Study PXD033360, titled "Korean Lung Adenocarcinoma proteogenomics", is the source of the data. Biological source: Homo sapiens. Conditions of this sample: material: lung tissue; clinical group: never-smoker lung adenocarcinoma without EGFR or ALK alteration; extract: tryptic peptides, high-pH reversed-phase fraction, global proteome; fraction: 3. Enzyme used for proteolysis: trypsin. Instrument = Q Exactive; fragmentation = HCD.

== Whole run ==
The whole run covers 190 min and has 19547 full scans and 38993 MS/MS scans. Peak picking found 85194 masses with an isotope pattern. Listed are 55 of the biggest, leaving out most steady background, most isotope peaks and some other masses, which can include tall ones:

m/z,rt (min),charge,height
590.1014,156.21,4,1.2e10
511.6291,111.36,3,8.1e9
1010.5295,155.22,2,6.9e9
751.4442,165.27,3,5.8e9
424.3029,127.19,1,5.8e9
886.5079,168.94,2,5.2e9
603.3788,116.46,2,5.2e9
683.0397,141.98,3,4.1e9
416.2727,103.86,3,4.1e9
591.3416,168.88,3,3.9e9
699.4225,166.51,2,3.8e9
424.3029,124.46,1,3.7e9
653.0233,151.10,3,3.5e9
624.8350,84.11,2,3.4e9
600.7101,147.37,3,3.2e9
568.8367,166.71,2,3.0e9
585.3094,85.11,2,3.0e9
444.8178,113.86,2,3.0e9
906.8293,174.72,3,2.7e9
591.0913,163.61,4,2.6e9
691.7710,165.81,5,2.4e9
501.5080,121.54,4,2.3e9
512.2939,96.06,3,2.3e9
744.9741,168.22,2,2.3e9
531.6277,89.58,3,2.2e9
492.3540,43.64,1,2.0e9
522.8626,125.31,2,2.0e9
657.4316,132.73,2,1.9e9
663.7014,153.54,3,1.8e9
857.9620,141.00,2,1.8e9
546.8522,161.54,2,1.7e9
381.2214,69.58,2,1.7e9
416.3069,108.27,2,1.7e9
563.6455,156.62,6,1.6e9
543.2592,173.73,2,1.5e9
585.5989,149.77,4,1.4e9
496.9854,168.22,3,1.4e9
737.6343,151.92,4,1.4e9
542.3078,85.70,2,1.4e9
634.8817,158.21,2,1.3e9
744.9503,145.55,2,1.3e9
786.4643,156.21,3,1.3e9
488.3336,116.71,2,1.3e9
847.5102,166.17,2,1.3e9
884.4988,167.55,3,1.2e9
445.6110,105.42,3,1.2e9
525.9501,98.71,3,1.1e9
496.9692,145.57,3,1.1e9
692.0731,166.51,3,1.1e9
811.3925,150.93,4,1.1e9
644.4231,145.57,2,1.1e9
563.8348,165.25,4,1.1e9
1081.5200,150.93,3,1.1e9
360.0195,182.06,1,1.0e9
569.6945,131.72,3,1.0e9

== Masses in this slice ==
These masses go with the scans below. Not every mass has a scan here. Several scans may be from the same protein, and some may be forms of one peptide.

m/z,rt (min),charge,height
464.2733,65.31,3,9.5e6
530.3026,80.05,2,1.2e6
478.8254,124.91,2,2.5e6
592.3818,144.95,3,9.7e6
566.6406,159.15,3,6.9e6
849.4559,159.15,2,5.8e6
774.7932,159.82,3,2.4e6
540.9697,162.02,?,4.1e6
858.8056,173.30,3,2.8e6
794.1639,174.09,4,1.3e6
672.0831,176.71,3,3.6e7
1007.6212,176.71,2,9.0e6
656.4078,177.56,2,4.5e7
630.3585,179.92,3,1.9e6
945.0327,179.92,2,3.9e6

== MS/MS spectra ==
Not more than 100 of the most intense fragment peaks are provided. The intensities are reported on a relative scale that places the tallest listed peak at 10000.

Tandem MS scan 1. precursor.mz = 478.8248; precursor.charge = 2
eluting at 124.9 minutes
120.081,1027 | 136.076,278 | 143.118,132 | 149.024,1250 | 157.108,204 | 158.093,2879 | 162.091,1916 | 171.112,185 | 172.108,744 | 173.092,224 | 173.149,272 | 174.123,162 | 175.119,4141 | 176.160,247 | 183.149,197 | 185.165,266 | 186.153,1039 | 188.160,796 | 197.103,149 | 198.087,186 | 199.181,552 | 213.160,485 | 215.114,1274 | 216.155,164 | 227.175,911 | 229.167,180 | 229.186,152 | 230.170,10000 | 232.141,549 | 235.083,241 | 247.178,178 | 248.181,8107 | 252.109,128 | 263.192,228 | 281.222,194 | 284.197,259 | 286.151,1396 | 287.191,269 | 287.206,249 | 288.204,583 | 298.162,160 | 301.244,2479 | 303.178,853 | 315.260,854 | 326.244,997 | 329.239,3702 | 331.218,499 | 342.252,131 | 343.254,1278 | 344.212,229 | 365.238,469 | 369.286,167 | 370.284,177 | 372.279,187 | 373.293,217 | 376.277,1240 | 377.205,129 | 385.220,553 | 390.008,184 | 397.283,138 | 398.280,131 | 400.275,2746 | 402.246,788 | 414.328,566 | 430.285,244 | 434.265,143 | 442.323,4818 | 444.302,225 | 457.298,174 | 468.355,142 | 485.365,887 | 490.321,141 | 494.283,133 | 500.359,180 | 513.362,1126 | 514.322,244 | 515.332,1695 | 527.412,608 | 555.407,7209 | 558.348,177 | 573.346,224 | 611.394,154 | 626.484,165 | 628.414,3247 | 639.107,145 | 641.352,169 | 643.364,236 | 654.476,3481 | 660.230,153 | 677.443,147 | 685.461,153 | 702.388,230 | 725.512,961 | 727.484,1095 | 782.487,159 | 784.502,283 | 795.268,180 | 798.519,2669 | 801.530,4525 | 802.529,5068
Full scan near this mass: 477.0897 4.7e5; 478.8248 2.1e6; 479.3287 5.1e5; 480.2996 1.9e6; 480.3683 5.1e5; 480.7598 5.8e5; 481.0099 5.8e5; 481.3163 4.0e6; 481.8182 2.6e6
Interpreted peaks: y_1 (175.119), y_2 (232.141), y_3 (303.178), y_4 (402.246), y_5 (515.332), y_6 (628.414), b_1 (329.239), b_2 (442.323), b_3 (555.407), b_4 (654.476), b_5 (725.512), y_1-H2O (157.108), y_1-NH3 (158.093), y_2-NH3 (215.114), y_3-NH3 (286.151), y_4-NH3 (385.220), y_6-NH3 (611.394), a_1 (301.244), a_2 (414.328), a_3 (527.412), a_4 (626.484), int VA-CO (143.118), int VA (171.112), int LV-CO (185.165), int LL-CO (199.181), int LV (213.160), int LL (227.175), int LVA (284.197), int LLV (326.244), int LLVA (397.283), intact tag (230.170)
Best match: [TMT6plex]-VLLVAGR (confidence 95%) or [TMT6plex]-VLIVAGR (confidence 5%)
The I/L forms fit the peaks equally well.
From: Collagen alpha-3(VI) chain (COL6A3, P12111) (or a close relative)

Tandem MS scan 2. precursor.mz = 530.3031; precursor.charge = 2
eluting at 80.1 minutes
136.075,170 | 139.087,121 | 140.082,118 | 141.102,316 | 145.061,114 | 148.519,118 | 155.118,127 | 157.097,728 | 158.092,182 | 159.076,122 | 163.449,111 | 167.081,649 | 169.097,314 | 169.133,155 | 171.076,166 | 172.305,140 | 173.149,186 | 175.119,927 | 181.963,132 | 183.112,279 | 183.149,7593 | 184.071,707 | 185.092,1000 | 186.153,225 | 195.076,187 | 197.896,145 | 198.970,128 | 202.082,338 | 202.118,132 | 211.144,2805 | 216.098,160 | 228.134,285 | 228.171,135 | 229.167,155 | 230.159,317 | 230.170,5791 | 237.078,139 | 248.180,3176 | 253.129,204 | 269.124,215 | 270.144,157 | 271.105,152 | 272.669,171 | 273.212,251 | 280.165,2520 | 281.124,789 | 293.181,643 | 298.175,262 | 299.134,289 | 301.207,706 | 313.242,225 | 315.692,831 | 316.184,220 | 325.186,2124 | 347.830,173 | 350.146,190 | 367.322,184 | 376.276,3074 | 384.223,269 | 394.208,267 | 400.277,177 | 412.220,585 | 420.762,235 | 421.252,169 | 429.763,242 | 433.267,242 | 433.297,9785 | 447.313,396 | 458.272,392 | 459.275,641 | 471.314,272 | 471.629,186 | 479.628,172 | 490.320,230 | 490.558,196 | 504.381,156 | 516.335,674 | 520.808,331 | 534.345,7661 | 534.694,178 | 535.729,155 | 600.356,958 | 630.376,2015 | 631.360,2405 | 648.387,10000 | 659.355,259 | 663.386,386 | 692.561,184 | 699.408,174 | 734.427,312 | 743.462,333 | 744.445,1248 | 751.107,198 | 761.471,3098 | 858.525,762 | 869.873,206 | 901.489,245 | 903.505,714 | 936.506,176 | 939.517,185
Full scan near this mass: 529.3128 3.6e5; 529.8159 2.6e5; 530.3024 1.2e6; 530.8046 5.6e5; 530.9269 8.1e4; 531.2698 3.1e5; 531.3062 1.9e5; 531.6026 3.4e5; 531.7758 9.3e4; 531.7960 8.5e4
Interpreted peaks: y_1 (376.276), y_2 (433.297), y_3 (534.345), y_4 (648.387), y_5 (761.471), y_6 (858.525), y_6 2+ (429.763), b_3 (202.082), b_4 (299.134), b_5 (412.220), y_3-H2O (516.335), y_4-H2O (630.376), y_4-NH3 (631.360), y_4-H2O 2+ (315.692), y_4-NH3 2+ (316.184), y_5-H2O (743.462), y_5-NH3 (744.445), y_6-H2O 2+ (420.762), y_6-NH3 2+ (421.252), b_3-H2O (184.071), b_4-H2O (281.124), b_5-H2O (394.208), a_5 (384.223), int GS (145.061), int SP-CO (157.097), int TG (159.076), int SP-H2O (167.081), int PL-CO (183.149), int SP (185.092), int PL (211.144), int NT (216.098), int LN (228.134), int SPL-H2O (280.165), int SPL (298.175), int PLN (325.186), intact tag (230.170)
Best match: GGSPLNTGK[TMT6plex] (confidence 99%)
From: Collagen alpha-3(VI) chain (COL6A3, P12111)

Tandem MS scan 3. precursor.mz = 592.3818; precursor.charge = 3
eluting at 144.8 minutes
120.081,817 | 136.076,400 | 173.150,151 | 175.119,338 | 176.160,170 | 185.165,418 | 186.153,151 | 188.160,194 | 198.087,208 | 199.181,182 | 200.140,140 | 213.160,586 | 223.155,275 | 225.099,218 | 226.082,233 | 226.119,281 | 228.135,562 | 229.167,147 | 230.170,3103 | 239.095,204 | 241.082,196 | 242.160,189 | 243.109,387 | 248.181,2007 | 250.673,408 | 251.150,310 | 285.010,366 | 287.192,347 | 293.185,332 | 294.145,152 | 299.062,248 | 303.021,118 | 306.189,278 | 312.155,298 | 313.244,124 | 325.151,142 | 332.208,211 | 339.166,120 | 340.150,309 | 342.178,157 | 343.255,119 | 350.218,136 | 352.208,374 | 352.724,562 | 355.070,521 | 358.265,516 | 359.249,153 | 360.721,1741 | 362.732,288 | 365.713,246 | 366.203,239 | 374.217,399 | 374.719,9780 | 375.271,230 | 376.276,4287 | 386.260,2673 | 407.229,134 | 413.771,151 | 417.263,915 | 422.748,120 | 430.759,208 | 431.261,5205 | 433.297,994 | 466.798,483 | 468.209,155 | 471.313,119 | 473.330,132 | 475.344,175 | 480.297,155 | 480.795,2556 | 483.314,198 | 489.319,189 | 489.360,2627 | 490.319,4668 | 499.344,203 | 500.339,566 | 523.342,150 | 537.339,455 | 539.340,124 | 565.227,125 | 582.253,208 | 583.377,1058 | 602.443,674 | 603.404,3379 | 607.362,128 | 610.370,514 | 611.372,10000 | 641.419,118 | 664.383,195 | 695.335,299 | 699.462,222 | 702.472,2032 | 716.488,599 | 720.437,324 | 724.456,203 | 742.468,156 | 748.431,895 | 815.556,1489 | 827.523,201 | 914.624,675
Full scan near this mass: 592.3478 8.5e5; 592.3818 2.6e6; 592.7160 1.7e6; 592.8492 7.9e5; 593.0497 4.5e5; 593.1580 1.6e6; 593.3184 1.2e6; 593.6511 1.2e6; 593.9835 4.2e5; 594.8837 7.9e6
Interpreted peaks: y_1 (376.276), y_2 (433.297), y_3 (490.319), y_4 (603.404), y_5 (702.472), y_6 (815.556), y_7 (914.624), b_1 (287.192), b_2 (386.260), b_3 (483.314), b_4 (611.372), b_5 (748.431), b_5 2+ (374.719), b_6 2+ (431.261), b_7 2+ (480.795), b_8 2+ (537.339), y_1-NH3 (359.249), b_5-H2O 2+ (365.713), b_5-NH3 2+ (366.203), b_6-NH3 2+ (422.748), a_2 (358.265), a_4 (583.377), a_5 (720.437), int LV-CO (185.165), int LV (213.160), int HL-CO (223.155), int PQ (226.119), int LGG (228.135), int HL (251.150), int HLV (350.218), intact tag (230.170)
Best match: [TMT6plex]-GVPQHLVLVLGGK[TMT6plex] (confidence 99%)
From: Collagen alpha-3(VI) chain (COL6A3, P12111)

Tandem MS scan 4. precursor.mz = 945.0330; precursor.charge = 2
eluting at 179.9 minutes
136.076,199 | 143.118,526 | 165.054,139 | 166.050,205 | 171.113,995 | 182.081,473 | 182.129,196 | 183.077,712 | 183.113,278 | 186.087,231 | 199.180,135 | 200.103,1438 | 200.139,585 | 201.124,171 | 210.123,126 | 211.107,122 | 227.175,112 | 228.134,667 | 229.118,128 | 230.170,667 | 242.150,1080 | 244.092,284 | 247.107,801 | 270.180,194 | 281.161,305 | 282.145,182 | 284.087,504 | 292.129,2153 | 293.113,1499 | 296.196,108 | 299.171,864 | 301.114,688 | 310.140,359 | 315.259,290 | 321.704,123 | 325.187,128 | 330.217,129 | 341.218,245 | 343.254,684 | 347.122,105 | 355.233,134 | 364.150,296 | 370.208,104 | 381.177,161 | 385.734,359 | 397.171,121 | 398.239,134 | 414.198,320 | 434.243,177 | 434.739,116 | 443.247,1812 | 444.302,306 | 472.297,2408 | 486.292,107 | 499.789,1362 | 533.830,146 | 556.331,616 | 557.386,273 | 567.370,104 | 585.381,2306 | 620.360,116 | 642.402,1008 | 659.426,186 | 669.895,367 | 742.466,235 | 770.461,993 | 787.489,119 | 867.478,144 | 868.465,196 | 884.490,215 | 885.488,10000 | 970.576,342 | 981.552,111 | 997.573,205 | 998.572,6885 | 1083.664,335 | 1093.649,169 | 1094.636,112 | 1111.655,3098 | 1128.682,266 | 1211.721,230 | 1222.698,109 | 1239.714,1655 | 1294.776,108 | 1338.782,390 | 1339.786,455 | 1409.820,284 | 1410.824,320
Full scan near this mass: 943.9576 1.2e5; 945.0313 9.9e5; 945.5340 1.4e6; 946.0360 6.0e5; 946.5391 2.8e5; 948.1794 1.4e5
Interpreted peaks: y_1 (182.081), y_2 (310.140), y_3 (381.177), b_1 (343.254), b_2 (472.297), b_3 (585.381), b_4 (642.402), b_5 (770.461), b_6 (885.488), b_7 (998.572), b_8 (1111.655), b_9 (1239.714), b_10 (1338.782), b_11 (1409.820), y_2-H2O (292.129), y_2-NH3 (293.113), y_3-NH3 (364.150), b_3-H2O (567.370), b_6-H2O (867.478), b_6-NH3 (868.465), b_7-NH3 (981.552), b_8-H2O (1093.649), b_8-NH3 (1094.636), b_9-NH3 (1222.698), a_1 (315.259), a_2 (444.302), a_3 (557.386), a_5 (742.466), a_7 (970.576), a_8 (1083.664), a_9 (1211.721), int IG-CO (143.118), int IG (171.113), int GQ (186.087), int LI-CO (199.180), int AQ (200.103), int QV-CO (200.139), int DL-CO (201.124), int LI (227.175), int QV (228.134), int DL (229.118), int IQ (242.150), int QD (244.092), int VAV (270.180), int IGQ (299.171), int GQD (301.114), int IQV (341.218), int LIQ (355.233), int AVAQ (370.208), int QVAV (398.239), int IGQD (414.198), Imm-Y (136.076), intact tag (230.170), b_10 M+1 (1339.786), b_11 M+1 (1410.824)
Best match: [TMT6plex]-LEIGQDLIQVAVAQY (confidence 99%)
From: Collagen alpha-3(VI) chain (COL6A3, P12111)

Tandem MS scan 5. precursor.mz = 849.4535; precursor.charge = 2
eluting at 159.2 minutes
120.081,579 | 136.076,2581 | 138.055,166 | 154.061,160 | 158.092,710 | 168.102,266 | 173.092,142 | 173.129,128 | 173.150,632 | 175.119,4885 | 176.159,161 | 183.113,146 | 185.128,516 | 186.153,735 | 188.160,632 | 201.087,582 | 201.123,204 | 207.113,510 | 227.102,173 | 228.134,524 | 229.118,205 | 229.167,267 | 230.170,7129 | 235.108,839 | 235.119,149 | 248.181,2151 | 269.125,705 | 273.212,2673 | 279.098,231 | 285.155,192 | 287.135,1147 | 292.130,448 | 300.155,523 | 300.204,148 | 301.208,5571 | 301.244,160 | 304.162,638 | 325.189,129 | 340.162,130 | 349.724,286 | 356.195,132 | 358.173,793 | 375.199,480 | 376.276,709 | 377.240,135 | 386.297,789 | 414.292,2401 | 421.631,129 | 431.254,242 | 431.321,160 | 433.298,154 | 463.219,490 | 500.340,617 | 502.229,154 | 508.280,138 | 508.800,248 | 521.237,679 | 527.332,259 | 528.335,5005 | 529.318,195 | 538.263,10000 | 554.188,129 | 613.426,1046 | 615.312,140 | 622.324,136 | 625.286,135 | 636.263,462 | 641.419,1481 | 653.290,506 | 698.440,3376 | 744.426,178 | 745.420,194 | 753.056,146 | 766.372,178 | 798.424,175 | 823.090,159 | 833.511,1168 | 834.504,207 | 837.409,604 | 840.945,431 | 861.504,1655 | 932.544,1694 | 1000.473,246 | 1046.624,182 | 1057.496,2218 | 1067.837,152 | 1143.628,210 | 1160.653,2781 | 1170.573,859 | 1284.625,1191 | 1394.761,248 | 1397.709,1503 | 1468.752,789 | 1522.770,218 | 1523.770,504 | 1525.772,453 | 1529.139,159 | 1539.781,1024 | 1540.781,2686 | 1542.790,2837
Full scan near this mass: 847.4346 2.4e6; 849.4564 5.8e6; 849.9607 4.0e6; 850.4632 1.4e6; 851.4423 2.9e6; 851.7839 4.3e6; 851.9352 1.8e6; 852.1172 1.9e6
Interpreted peaks: y_1 (175.119), y_2 (304.162), y_3 (375.199), y_4 (538.263), y_5 (653.290), y_6 (766.372), y_7 (837.409), y_8 (1000.473), y_9 (1057.496), y_10 (1170.573), y_11 (1284.625), y_12 (1397.709), b_1 (301.208), b_2 (414.292), b_3 (528.335), b_4 (641.419), b_5 (698.440), b_6 (861.504), b_7 (932.544), b_9 (1160.653), b_11 (1394.761), y_1-NH3 (158.092), y_2-NH3 (287.135), y_3-NH3 (358.173), y_4-NH3 (521.237), y_5-NH3 (636.263), b_9-NH3 (1143.628), a_1 (273.212), a_2 (386.297), a_3 (500.340), a_4 (613.426), a_6 (833.511), prec-NH3 2+ (840.945), int AQ[Deamidated]-CO (173.092), int AL (185.128), int AQ[Deamidated] (201.087), int LD-CO (201.123), int YA-CO (207.113), int LN (228.134), int LD (229.118), int YA (235.108), int DY (279.098), int NLG (285.155), int GYA (292.130), int ALD (300.155), int YALD (463.219), Imm-Y (136.076), intact tag (230.170)
Best match: [TMT6plex]-ALNLGYALDYAQ[Deamidated]R (confidence 99%)
From: Collagen alpha-3(VI) chain (COL6A3, P12111)

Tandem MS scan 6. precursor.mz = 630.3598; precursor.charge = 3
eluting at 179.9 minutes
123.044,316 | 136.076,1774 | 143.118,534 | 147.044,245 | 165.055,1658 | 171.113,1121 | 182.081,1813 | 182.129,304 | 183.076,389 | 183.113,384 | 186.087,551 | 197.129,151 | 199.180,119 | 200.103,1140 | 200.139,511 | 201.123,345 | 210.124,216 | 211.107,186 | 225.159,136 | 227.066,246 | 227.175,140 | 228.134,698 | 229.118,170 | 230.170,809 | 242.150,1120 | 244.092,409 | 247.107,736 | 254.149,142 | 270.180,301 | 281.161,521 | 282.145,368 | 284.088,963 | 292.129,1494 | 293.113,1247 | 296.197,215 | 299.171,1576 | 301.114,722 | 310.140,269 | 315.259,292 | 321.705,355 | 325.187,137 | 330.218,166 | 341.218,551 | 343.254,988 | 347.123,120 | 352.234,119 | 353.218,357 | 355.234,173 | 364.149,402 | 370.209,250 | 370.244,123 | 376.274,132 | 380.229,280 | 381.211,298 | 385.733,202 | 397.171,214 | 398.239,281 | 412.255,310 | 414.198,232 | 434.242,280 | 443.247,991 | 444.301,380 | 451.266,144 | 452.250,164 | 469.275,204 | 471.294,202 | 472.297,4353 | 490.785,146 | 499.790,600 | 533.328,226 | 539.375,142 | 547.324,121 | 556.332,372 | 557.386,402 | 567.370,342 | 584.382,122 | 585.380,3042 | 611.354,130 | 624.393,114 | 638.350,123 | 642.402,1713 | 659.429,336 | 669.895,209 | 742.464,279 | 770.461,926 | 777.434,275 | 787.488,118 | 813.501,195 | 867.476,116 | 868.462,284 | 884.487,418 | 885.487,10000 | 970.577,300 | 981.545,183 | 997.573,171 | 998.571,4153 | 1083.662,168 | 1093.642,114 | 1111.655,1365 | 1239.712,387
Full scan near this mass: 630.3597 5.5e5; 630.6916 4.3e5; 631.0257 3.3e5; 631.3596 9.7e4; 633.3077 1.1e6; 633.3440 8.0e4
The same neutral mass as scan 4, at another charge and at about the same time. The peaks in common include scan 4's b_4, b_5, b_6, b_7, b_8, b_9, y_1 and y_2.
Interpreted peaks: y_1 (182.081), y_2 (310.140), b_1 (343.254), b_2 (472.297), b_3 (585.380), b_4 (642.402), b_5 (770.461), b_6 (885.487), b_7 (998.571), b_8 (1111.655), b_9 (1239.712), y_2-H2O (292.129), y_2-NH3 (293.113), y_3-NH3 (364.149), b_3-H2O (567.370), b_4-H2O (624.393), b_6-H2O (867.476), b_6-NH3 (868.462), b_7-NH3 (981.545), b_8-H2O (1093.642), a_1 (315.259), a_2 (444.301), a_3 (557.386), a_5 (742.464), a_7 (970.577), a_8 (1083.662), int IG-CO (143.118), int IG (171.113), int GQ (186.087), int LI-CO (199.180), int AQ (200.103), int QV-CO (200.139), int DL-CO (201.123), int LI (227.175), int QV (228.134), int DL (229.118), int IQ (242.150), int QD (244.092), int VAV (270.180), int IGQ (299.171), int GQD (301.114), int IQV (341.218), int LIQ (355.234), int AVAQ (370.209), int QVAV (398.239), int IQVA (412.255), int IGQD (414.198), Imm-Y (136.076), intact tag (230.170)
Best match: [TMT6plex]-LEIGQDLIQVAVAQY (confidence 99%)
From: Collagen alpha-3(VI) chain (COL6A3, P12111)

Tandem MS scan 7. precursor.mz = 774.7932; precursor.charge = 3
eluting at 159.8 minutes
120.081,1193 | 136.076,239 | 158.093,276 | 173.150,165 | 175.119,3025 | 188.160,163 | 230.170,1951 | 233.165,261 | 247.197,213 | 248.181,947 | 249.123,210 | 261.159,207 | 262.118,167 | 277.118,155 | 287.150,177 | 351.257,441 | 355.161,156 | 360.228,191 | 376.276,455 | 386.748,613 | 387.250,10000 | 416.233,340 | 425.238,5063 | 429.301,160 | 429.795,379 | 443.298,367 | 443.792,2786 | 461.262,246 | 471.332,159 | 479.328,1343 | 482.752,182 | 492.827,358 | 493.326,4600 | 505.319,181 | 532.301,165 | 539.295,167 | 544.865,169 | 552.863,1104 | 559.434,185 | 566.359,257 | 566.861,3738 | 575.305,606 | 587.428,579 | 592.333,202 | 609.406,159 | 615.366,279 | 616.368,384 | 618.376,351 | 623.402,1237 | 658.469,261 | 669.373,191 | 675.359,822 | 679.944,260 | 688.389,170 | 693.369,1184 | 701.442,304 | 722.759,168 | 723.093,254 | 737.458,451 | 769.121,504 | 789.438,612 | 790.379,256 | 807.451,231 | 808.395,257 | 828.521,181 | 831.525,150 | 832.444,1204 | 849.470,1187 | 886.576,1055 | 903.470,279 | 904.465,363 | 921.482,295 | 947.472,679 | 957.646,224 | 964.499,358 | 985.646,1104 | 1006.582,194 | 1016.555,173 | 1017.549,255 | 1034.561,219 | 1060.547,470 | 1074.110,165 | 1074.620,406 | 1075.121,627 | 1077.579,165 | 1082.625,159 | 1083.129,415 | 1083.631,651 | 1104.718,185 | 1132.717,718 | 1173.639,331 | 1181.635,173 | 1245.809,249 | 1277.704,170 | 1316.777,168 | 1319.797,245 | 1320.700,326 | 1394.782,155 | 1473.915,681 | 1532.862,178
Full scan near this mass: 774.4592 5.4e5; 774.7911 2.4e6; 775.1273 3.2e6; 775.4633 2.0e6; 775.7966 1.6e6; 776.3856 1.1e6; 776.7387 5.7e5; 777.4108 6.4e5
Interpreted peaks: y_1 (175.119), y_4 (592.333), y_7 (849.470), y_7 2+ (425.238), y_8 (964.499), y_8 2+ (482.752), y_9 (1077.579), y_9 2+ (539.295), y_11 2+ (669.373), b_1 (587.428), b_2 (658.469), b_3 2+ (387.250), b_4 (886.576), b_4 2+ (443.792), b_5 (985.646), b_5 2+ (493.326), b_6 (1132.717), b_6 2+ (566.861), b_7 (1245.809), b_7 2+ (623.402), b_8 2+ (679.944), b_9 (1473.915), b_9 2+ (737.458), y_1-NH3 (158.093), y_3-NH3 (461.262), y_4-NH3 (575.305), y_5-NH3 (688.389), y_7-NH3 (832.444), y_7-H2O 2+ (416.233), y_8-NH3 (947.472), y_9-NH3 (1060.547), y_10-NH3 (1173.639), y_11-NH3 (1320.700), y_13-NH3 (1532.862), a_1 (559.434), a_5 (957.646), a_6 (1104.718), prec-NH3 3+ (769.121), int FL-CO (233.165), int FL (261.159), int NF (262.118), int IVF (360.228), Imm-F (120.081), intact tag (230.170)
Best match: [TMT6plex]-K[TMT6plex]ADIVFLLDGSINFRR (confidence 99%)
From: Collagen alpha-3(VI) chain (COL6A3, P12111)

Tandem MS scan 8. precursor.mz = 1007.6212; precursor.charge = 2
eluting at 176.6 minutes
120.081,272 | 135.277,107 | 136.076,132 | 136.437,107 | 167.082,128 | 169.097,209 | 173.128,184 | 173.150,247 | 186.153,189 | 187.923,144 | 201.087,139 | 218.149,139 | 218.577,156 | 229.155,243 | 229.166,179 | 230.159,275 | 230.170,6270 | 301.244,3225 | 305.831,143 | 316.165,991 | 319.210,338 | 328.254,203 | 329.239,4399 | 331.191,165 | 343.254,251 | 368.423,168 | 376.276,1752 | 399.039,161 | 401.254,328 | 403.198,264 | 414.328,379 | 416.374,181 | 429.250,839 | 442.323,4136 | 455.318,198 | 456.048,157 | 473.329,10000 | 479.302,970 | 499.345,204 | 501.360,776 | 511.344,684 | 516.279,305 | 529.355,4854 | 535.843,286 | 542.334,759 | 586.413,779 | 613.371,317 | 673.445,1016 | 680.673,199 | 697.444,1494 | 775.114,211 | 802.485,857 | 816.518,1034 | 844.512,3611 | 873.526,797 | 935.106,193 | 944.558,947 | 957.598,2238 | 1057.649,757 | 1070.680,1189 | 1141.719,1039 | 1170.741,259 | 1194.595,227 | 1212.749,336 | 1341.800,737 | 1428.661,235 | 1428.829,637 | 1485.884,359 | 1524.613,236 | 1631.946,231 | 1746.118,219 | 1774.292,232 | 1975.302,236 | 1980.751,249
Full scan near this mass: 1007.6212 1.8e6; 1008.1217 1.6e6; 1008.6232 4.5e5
Interpreted peaks: y_1 (376.276), y_2 (473.329), y_3 (586.413), y_4 (673.445), y_5 (802.485), y_6 (873.526), y_7 (944.558), y_8 (1057.649), y_12 (1485.884), b_1 (329.239), b_2 (442.323), b_3 (529.355), b_5 (697.444), b_6 (844.512), b_7 (957.598), b_8 (1070.680), b_9 (1141.719), b_10 (1212.749), b_11 (1341.800), b_12 (1428.829), y_2-H2O (455.318), b_3-H2O (511.344), a_1 (301.244), a_2 (414.328), a_3 (501.360), a_6 (816.518), int PA (169.097), int AE (201.087), int PAF (316.165), int SPAF (403.198), int PAFI (429.250), int PAFIL (542.334), int PAFILA (613.371), Imm-F (120.081), intact tag (230.170)
Best match: [TMT6plex]-VLSPAFILAAESLPK[TMT6plex] (confidence 99%)
From: Collagen alpha-3(VI) chain (COL6A3, P12111)

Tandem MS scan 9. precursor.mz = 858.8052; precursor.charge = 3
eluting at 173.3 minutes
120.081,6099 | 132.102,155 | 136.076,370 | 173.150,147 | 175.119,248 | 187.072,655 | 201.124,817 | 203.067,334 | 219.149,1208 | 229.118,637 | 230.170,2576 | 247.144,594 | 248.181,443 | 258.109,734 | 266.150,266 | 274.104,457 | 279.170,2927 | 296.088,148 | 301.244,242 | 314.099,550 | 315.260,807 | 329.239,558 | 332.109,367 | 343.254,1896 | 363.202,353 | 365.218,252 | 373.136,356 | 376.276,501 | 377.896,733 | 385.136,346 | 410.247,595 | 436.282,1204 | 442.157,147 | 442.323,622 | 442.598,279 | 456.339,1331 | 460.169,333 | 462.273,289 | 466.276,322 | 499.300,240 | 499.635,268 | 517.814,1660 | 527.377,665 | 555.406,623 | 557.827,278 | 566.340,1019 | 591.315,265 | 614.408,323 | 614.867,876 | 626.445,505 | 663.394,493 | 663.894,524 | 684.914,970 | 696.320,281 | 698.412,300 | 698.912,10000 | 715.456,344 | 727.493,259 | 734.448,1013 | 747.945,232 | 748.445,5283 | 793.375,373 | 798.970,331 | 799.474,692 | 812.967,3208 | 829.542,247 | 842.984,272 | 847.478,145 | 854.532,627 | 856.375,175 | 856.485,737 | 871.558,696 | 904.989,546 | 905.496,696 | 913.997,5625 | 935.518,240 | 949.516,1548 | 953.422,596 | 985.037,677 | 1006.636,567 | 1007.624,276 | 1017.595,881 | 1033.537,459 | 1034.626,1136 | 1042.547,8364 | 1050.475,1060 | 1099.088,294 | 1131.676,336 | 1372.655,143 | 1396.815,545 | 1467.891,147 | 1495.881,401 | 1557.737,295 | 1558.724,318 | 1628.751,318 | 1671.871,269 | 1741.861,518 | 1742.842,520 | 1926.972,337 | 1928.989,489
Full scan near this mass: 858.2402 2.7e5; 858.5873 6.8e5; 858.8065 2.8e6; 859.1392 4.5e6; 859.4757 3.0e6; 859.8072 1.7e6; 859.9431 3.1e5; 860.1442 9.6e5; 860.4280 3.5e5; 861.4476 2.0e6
Interpreted peaks: y_1 (132.102), y_2 (279.170), b_1 (343.254), b_2 (456.339), b_3 (527.377), b_4 (614.408), b_5 (715.456), b_6 (871.558), b_6 2+ (436.282), b_7 (1034.626), b_7 2+ (517.814), b_8 (1131.676), b_8 2+ (566.340), b_9 2+ (614.867), b_10 2+ (663.394), b_11 (1396.815), b_11 2+ (698.912), b_12 (1495.881), b_12 2+ (748.445), b_13 2+ (812.967), b_14 2+ (856.485), b_15 2+ (913.997), b_16 2+ (949.516), b_17 2+ (985.037), b_18 2+ (1042.547), b_19 2+ (1099.088), b_6-NH3 (854.532), b_7-NH3 (1017.595), b_8-NH3 2+ (557.827), b_14-H2O 2+ (847.478), b_15-H2O 2+ (904.989), b_18-H2O 2+ (1033.537), a_1 (315.260), a_12 (1467.891), int DA (187.072), int VE-CO (201.124), int SD (203.067), int VF-CO (219.149), int VE (229.118), int VF (247.144), int DAA (258.109), int PPA (266.150), int SDA (274.104), int ESD-H2O (314.099), int ESD (332.109), int PPPA (363.202), int PPAV (365.218), int DAAD (373.136), int PPPAV (462.273), int PPPAVE (591.315), Imm-F (120.081), Imm-Y (136.076), intact tag (230.170), b_10 2+ M+1 (663.894), b_15-H2O 2+ M+1 (905.496)
Best match: [TMT6plex]-LLASTRYPPPAVESDAADIVFL (confidence 99%)
From: Collagen alpha-3(VI) chain (COL6A3, P12111)

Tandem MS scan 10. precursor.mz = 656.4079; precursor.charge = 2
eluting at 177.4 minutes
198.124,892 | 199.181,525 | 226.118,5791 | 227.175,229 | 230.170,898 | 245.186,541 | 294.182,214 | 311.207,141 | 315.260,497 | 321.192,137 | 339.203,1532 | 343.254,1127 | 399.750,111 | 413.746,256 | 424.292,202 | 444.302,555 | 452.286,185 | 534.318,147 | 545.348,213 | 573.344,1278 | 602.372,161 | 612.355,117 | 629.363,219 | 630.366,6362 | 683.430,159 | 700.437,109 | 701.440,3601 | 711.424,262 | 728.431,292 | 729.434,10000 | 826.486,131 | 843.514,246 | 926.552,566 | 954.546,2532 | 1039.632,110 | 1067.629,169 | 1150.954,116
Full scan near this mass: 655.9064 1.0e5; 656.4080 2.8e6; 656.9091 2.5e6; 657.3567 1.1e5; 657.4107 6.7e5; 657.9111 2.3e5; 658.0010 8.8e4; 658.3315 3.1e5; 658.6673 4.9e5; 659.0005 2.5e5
Interpreted peaks: y_2 (245.186), b_1 (343.254), b_2 (444.302), b_3 (573.344), b_4 (630.366), b_5 (729.434), b_6 (826.486), b_7 (954.546), b_8 (1067.629), y_2-H2O (227.175), b_4-H2O (612.355), b_5-H2O (711.424), a_1 (315.260), a_3 (545.348), a_4 (602.372), a_5 (701.440), a_7 (926.552), a_8 (1039.632), int PQ-CO (198.124), int PQ (226.118), int PQL (339.203), int PQLL (452.286), intact tag (230.170)
Best match: [TMT6plex]-ITEGVPQLLI (confidence 99%)
From: Collagen alpha-3(VI) chain (COL6A3, P12111)

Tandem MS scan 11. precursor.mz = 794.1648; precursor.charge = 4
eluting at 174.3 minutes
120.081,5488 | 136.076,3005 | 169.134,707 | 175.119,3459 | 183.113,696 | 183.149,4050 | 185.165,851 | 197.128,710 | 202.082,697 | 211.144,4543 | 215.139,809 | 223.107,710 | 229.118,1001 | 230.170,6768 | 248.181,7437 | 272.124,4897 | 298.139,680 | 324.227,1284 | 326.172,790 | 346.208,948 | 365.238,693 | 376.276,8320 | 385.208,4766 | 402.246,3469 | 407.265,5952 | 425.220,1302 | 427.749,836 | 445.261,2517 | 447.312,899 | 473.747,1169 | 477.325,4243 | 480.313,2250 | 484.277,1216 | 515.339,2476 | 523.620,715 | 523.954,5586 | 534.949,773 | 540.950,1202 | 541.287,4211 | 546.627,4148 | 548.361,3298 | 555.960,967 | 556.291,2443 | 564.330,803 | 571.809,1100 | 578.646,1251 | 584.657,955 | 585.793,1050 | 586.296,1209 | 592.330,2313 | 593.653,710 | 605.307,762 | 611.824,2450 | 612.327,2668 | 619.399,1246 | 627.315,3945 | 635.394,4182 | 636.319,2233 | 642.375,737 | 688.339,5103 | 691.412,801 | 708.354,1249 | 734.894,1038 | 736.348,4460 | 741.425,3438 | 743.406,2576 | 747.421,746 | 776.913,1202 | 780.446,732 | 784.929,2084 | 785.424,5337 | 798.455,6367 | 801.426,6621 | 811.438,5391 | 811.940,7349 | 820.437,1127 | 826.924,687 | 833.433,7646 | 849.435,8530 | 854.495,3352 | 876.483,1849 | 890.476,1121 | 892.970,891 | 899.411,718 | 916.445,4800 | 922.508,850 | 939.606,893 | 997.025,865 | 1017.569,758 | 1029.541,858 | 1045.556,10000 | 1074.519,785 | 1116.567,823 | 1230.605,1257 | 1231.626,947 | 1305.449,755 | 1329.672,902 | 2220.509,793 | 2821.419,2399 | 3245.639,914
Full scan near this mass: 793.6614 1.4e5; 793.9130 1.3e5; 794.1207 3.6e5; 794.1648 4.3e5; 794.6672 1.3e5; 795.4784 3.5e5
Interpreted peaks: y_1 (175.119), y_3 (402.246), y_6 (688.339), y_7 (801.426), y_8 (916.445), y_9 (1029.541), y_10 (1116.567), y_11 (1230.605), y_12 (1329.672), b_2 (445.261), b_3 (592.330), b_8 2+ (611.824), b_10 2+ (734.894), a_3 (564.330), Imm-F (120.081), Imm-Y (136.076), intact tag (230.170), b_8 2+ M+1 (612.327)
Best match: [TMT6plex]-TNFPYVRDFVM[Oxidation]NLVNSLDIGNDNIR at M+2 (confidence 85%)
From: Collagen alpha-3(VI) chain (COL6A3, P12111)

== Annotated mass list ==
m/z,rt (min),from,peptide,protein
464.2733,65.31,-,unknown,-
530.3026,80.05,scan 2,GGSPLNTGK[TMT6plex],COL6A3
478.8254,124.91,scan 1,[TMT6plex]-VLLVAGR,COL6A3 (or a close relative)
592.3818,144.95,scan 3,[TMT6plex]-GVPQHLVLVLGGK[TMT6plex],COL6A3
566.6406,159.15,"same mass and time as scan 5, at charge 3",[TMT6plex]-ALNLGYALDYAQ[Deamidated]R,COL6A3
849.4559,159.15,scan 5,[TMT6plex]-ALNLGYALDYAQ[Deamidated]R,COL6A3
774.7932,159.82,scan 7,[TMT6plex]-K[TMT6plex]ADIVFLLDGSINFRR,COL6A3
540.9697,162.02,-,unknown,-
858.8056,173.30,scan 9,[TMT6plex]-LLASTRYPPPAVESDAADIVFL,COL6A3
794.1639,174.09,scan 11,[TMT6plex]-TNFPYVRDFVM[Oxidation]NLVNSLDIGNDNIR at M+2,COL6A3
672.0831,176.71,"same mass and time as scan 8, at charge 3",[TMT6plex]-VLSPAFILAAESLPK[TMT6plex],COL6A3
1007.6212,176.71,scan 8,[TMT6plex]-VLSPAFILAAESLPK[TMT6plex],COL6A3
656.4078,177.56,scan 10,[TMT6plex]-ITEGVPQLLI,COL6A3
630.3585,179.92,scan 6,[TMT6plex]-LEIGQDLIQVAVAQY,COL6A3
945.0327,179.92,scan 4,[TMT6plex]-LEIGQDLIQVAVAQY,COL6A3

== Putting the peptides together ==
- Scans 1, 2, 3, 4, 5, 6, 7, 8, 9, 10 and 11: 10 peptides of Collagen alpha-3(VI) chain (COL6A3, P12111). These scans cover residues 475-489, 653-677, 913-925, 945-951, 987-1001, 1128-1137, 1419-1440, 1510-1518, 1539-1551 and 1637-1652 of its 3177 residues. 1 of the peptides could also come from a close relative.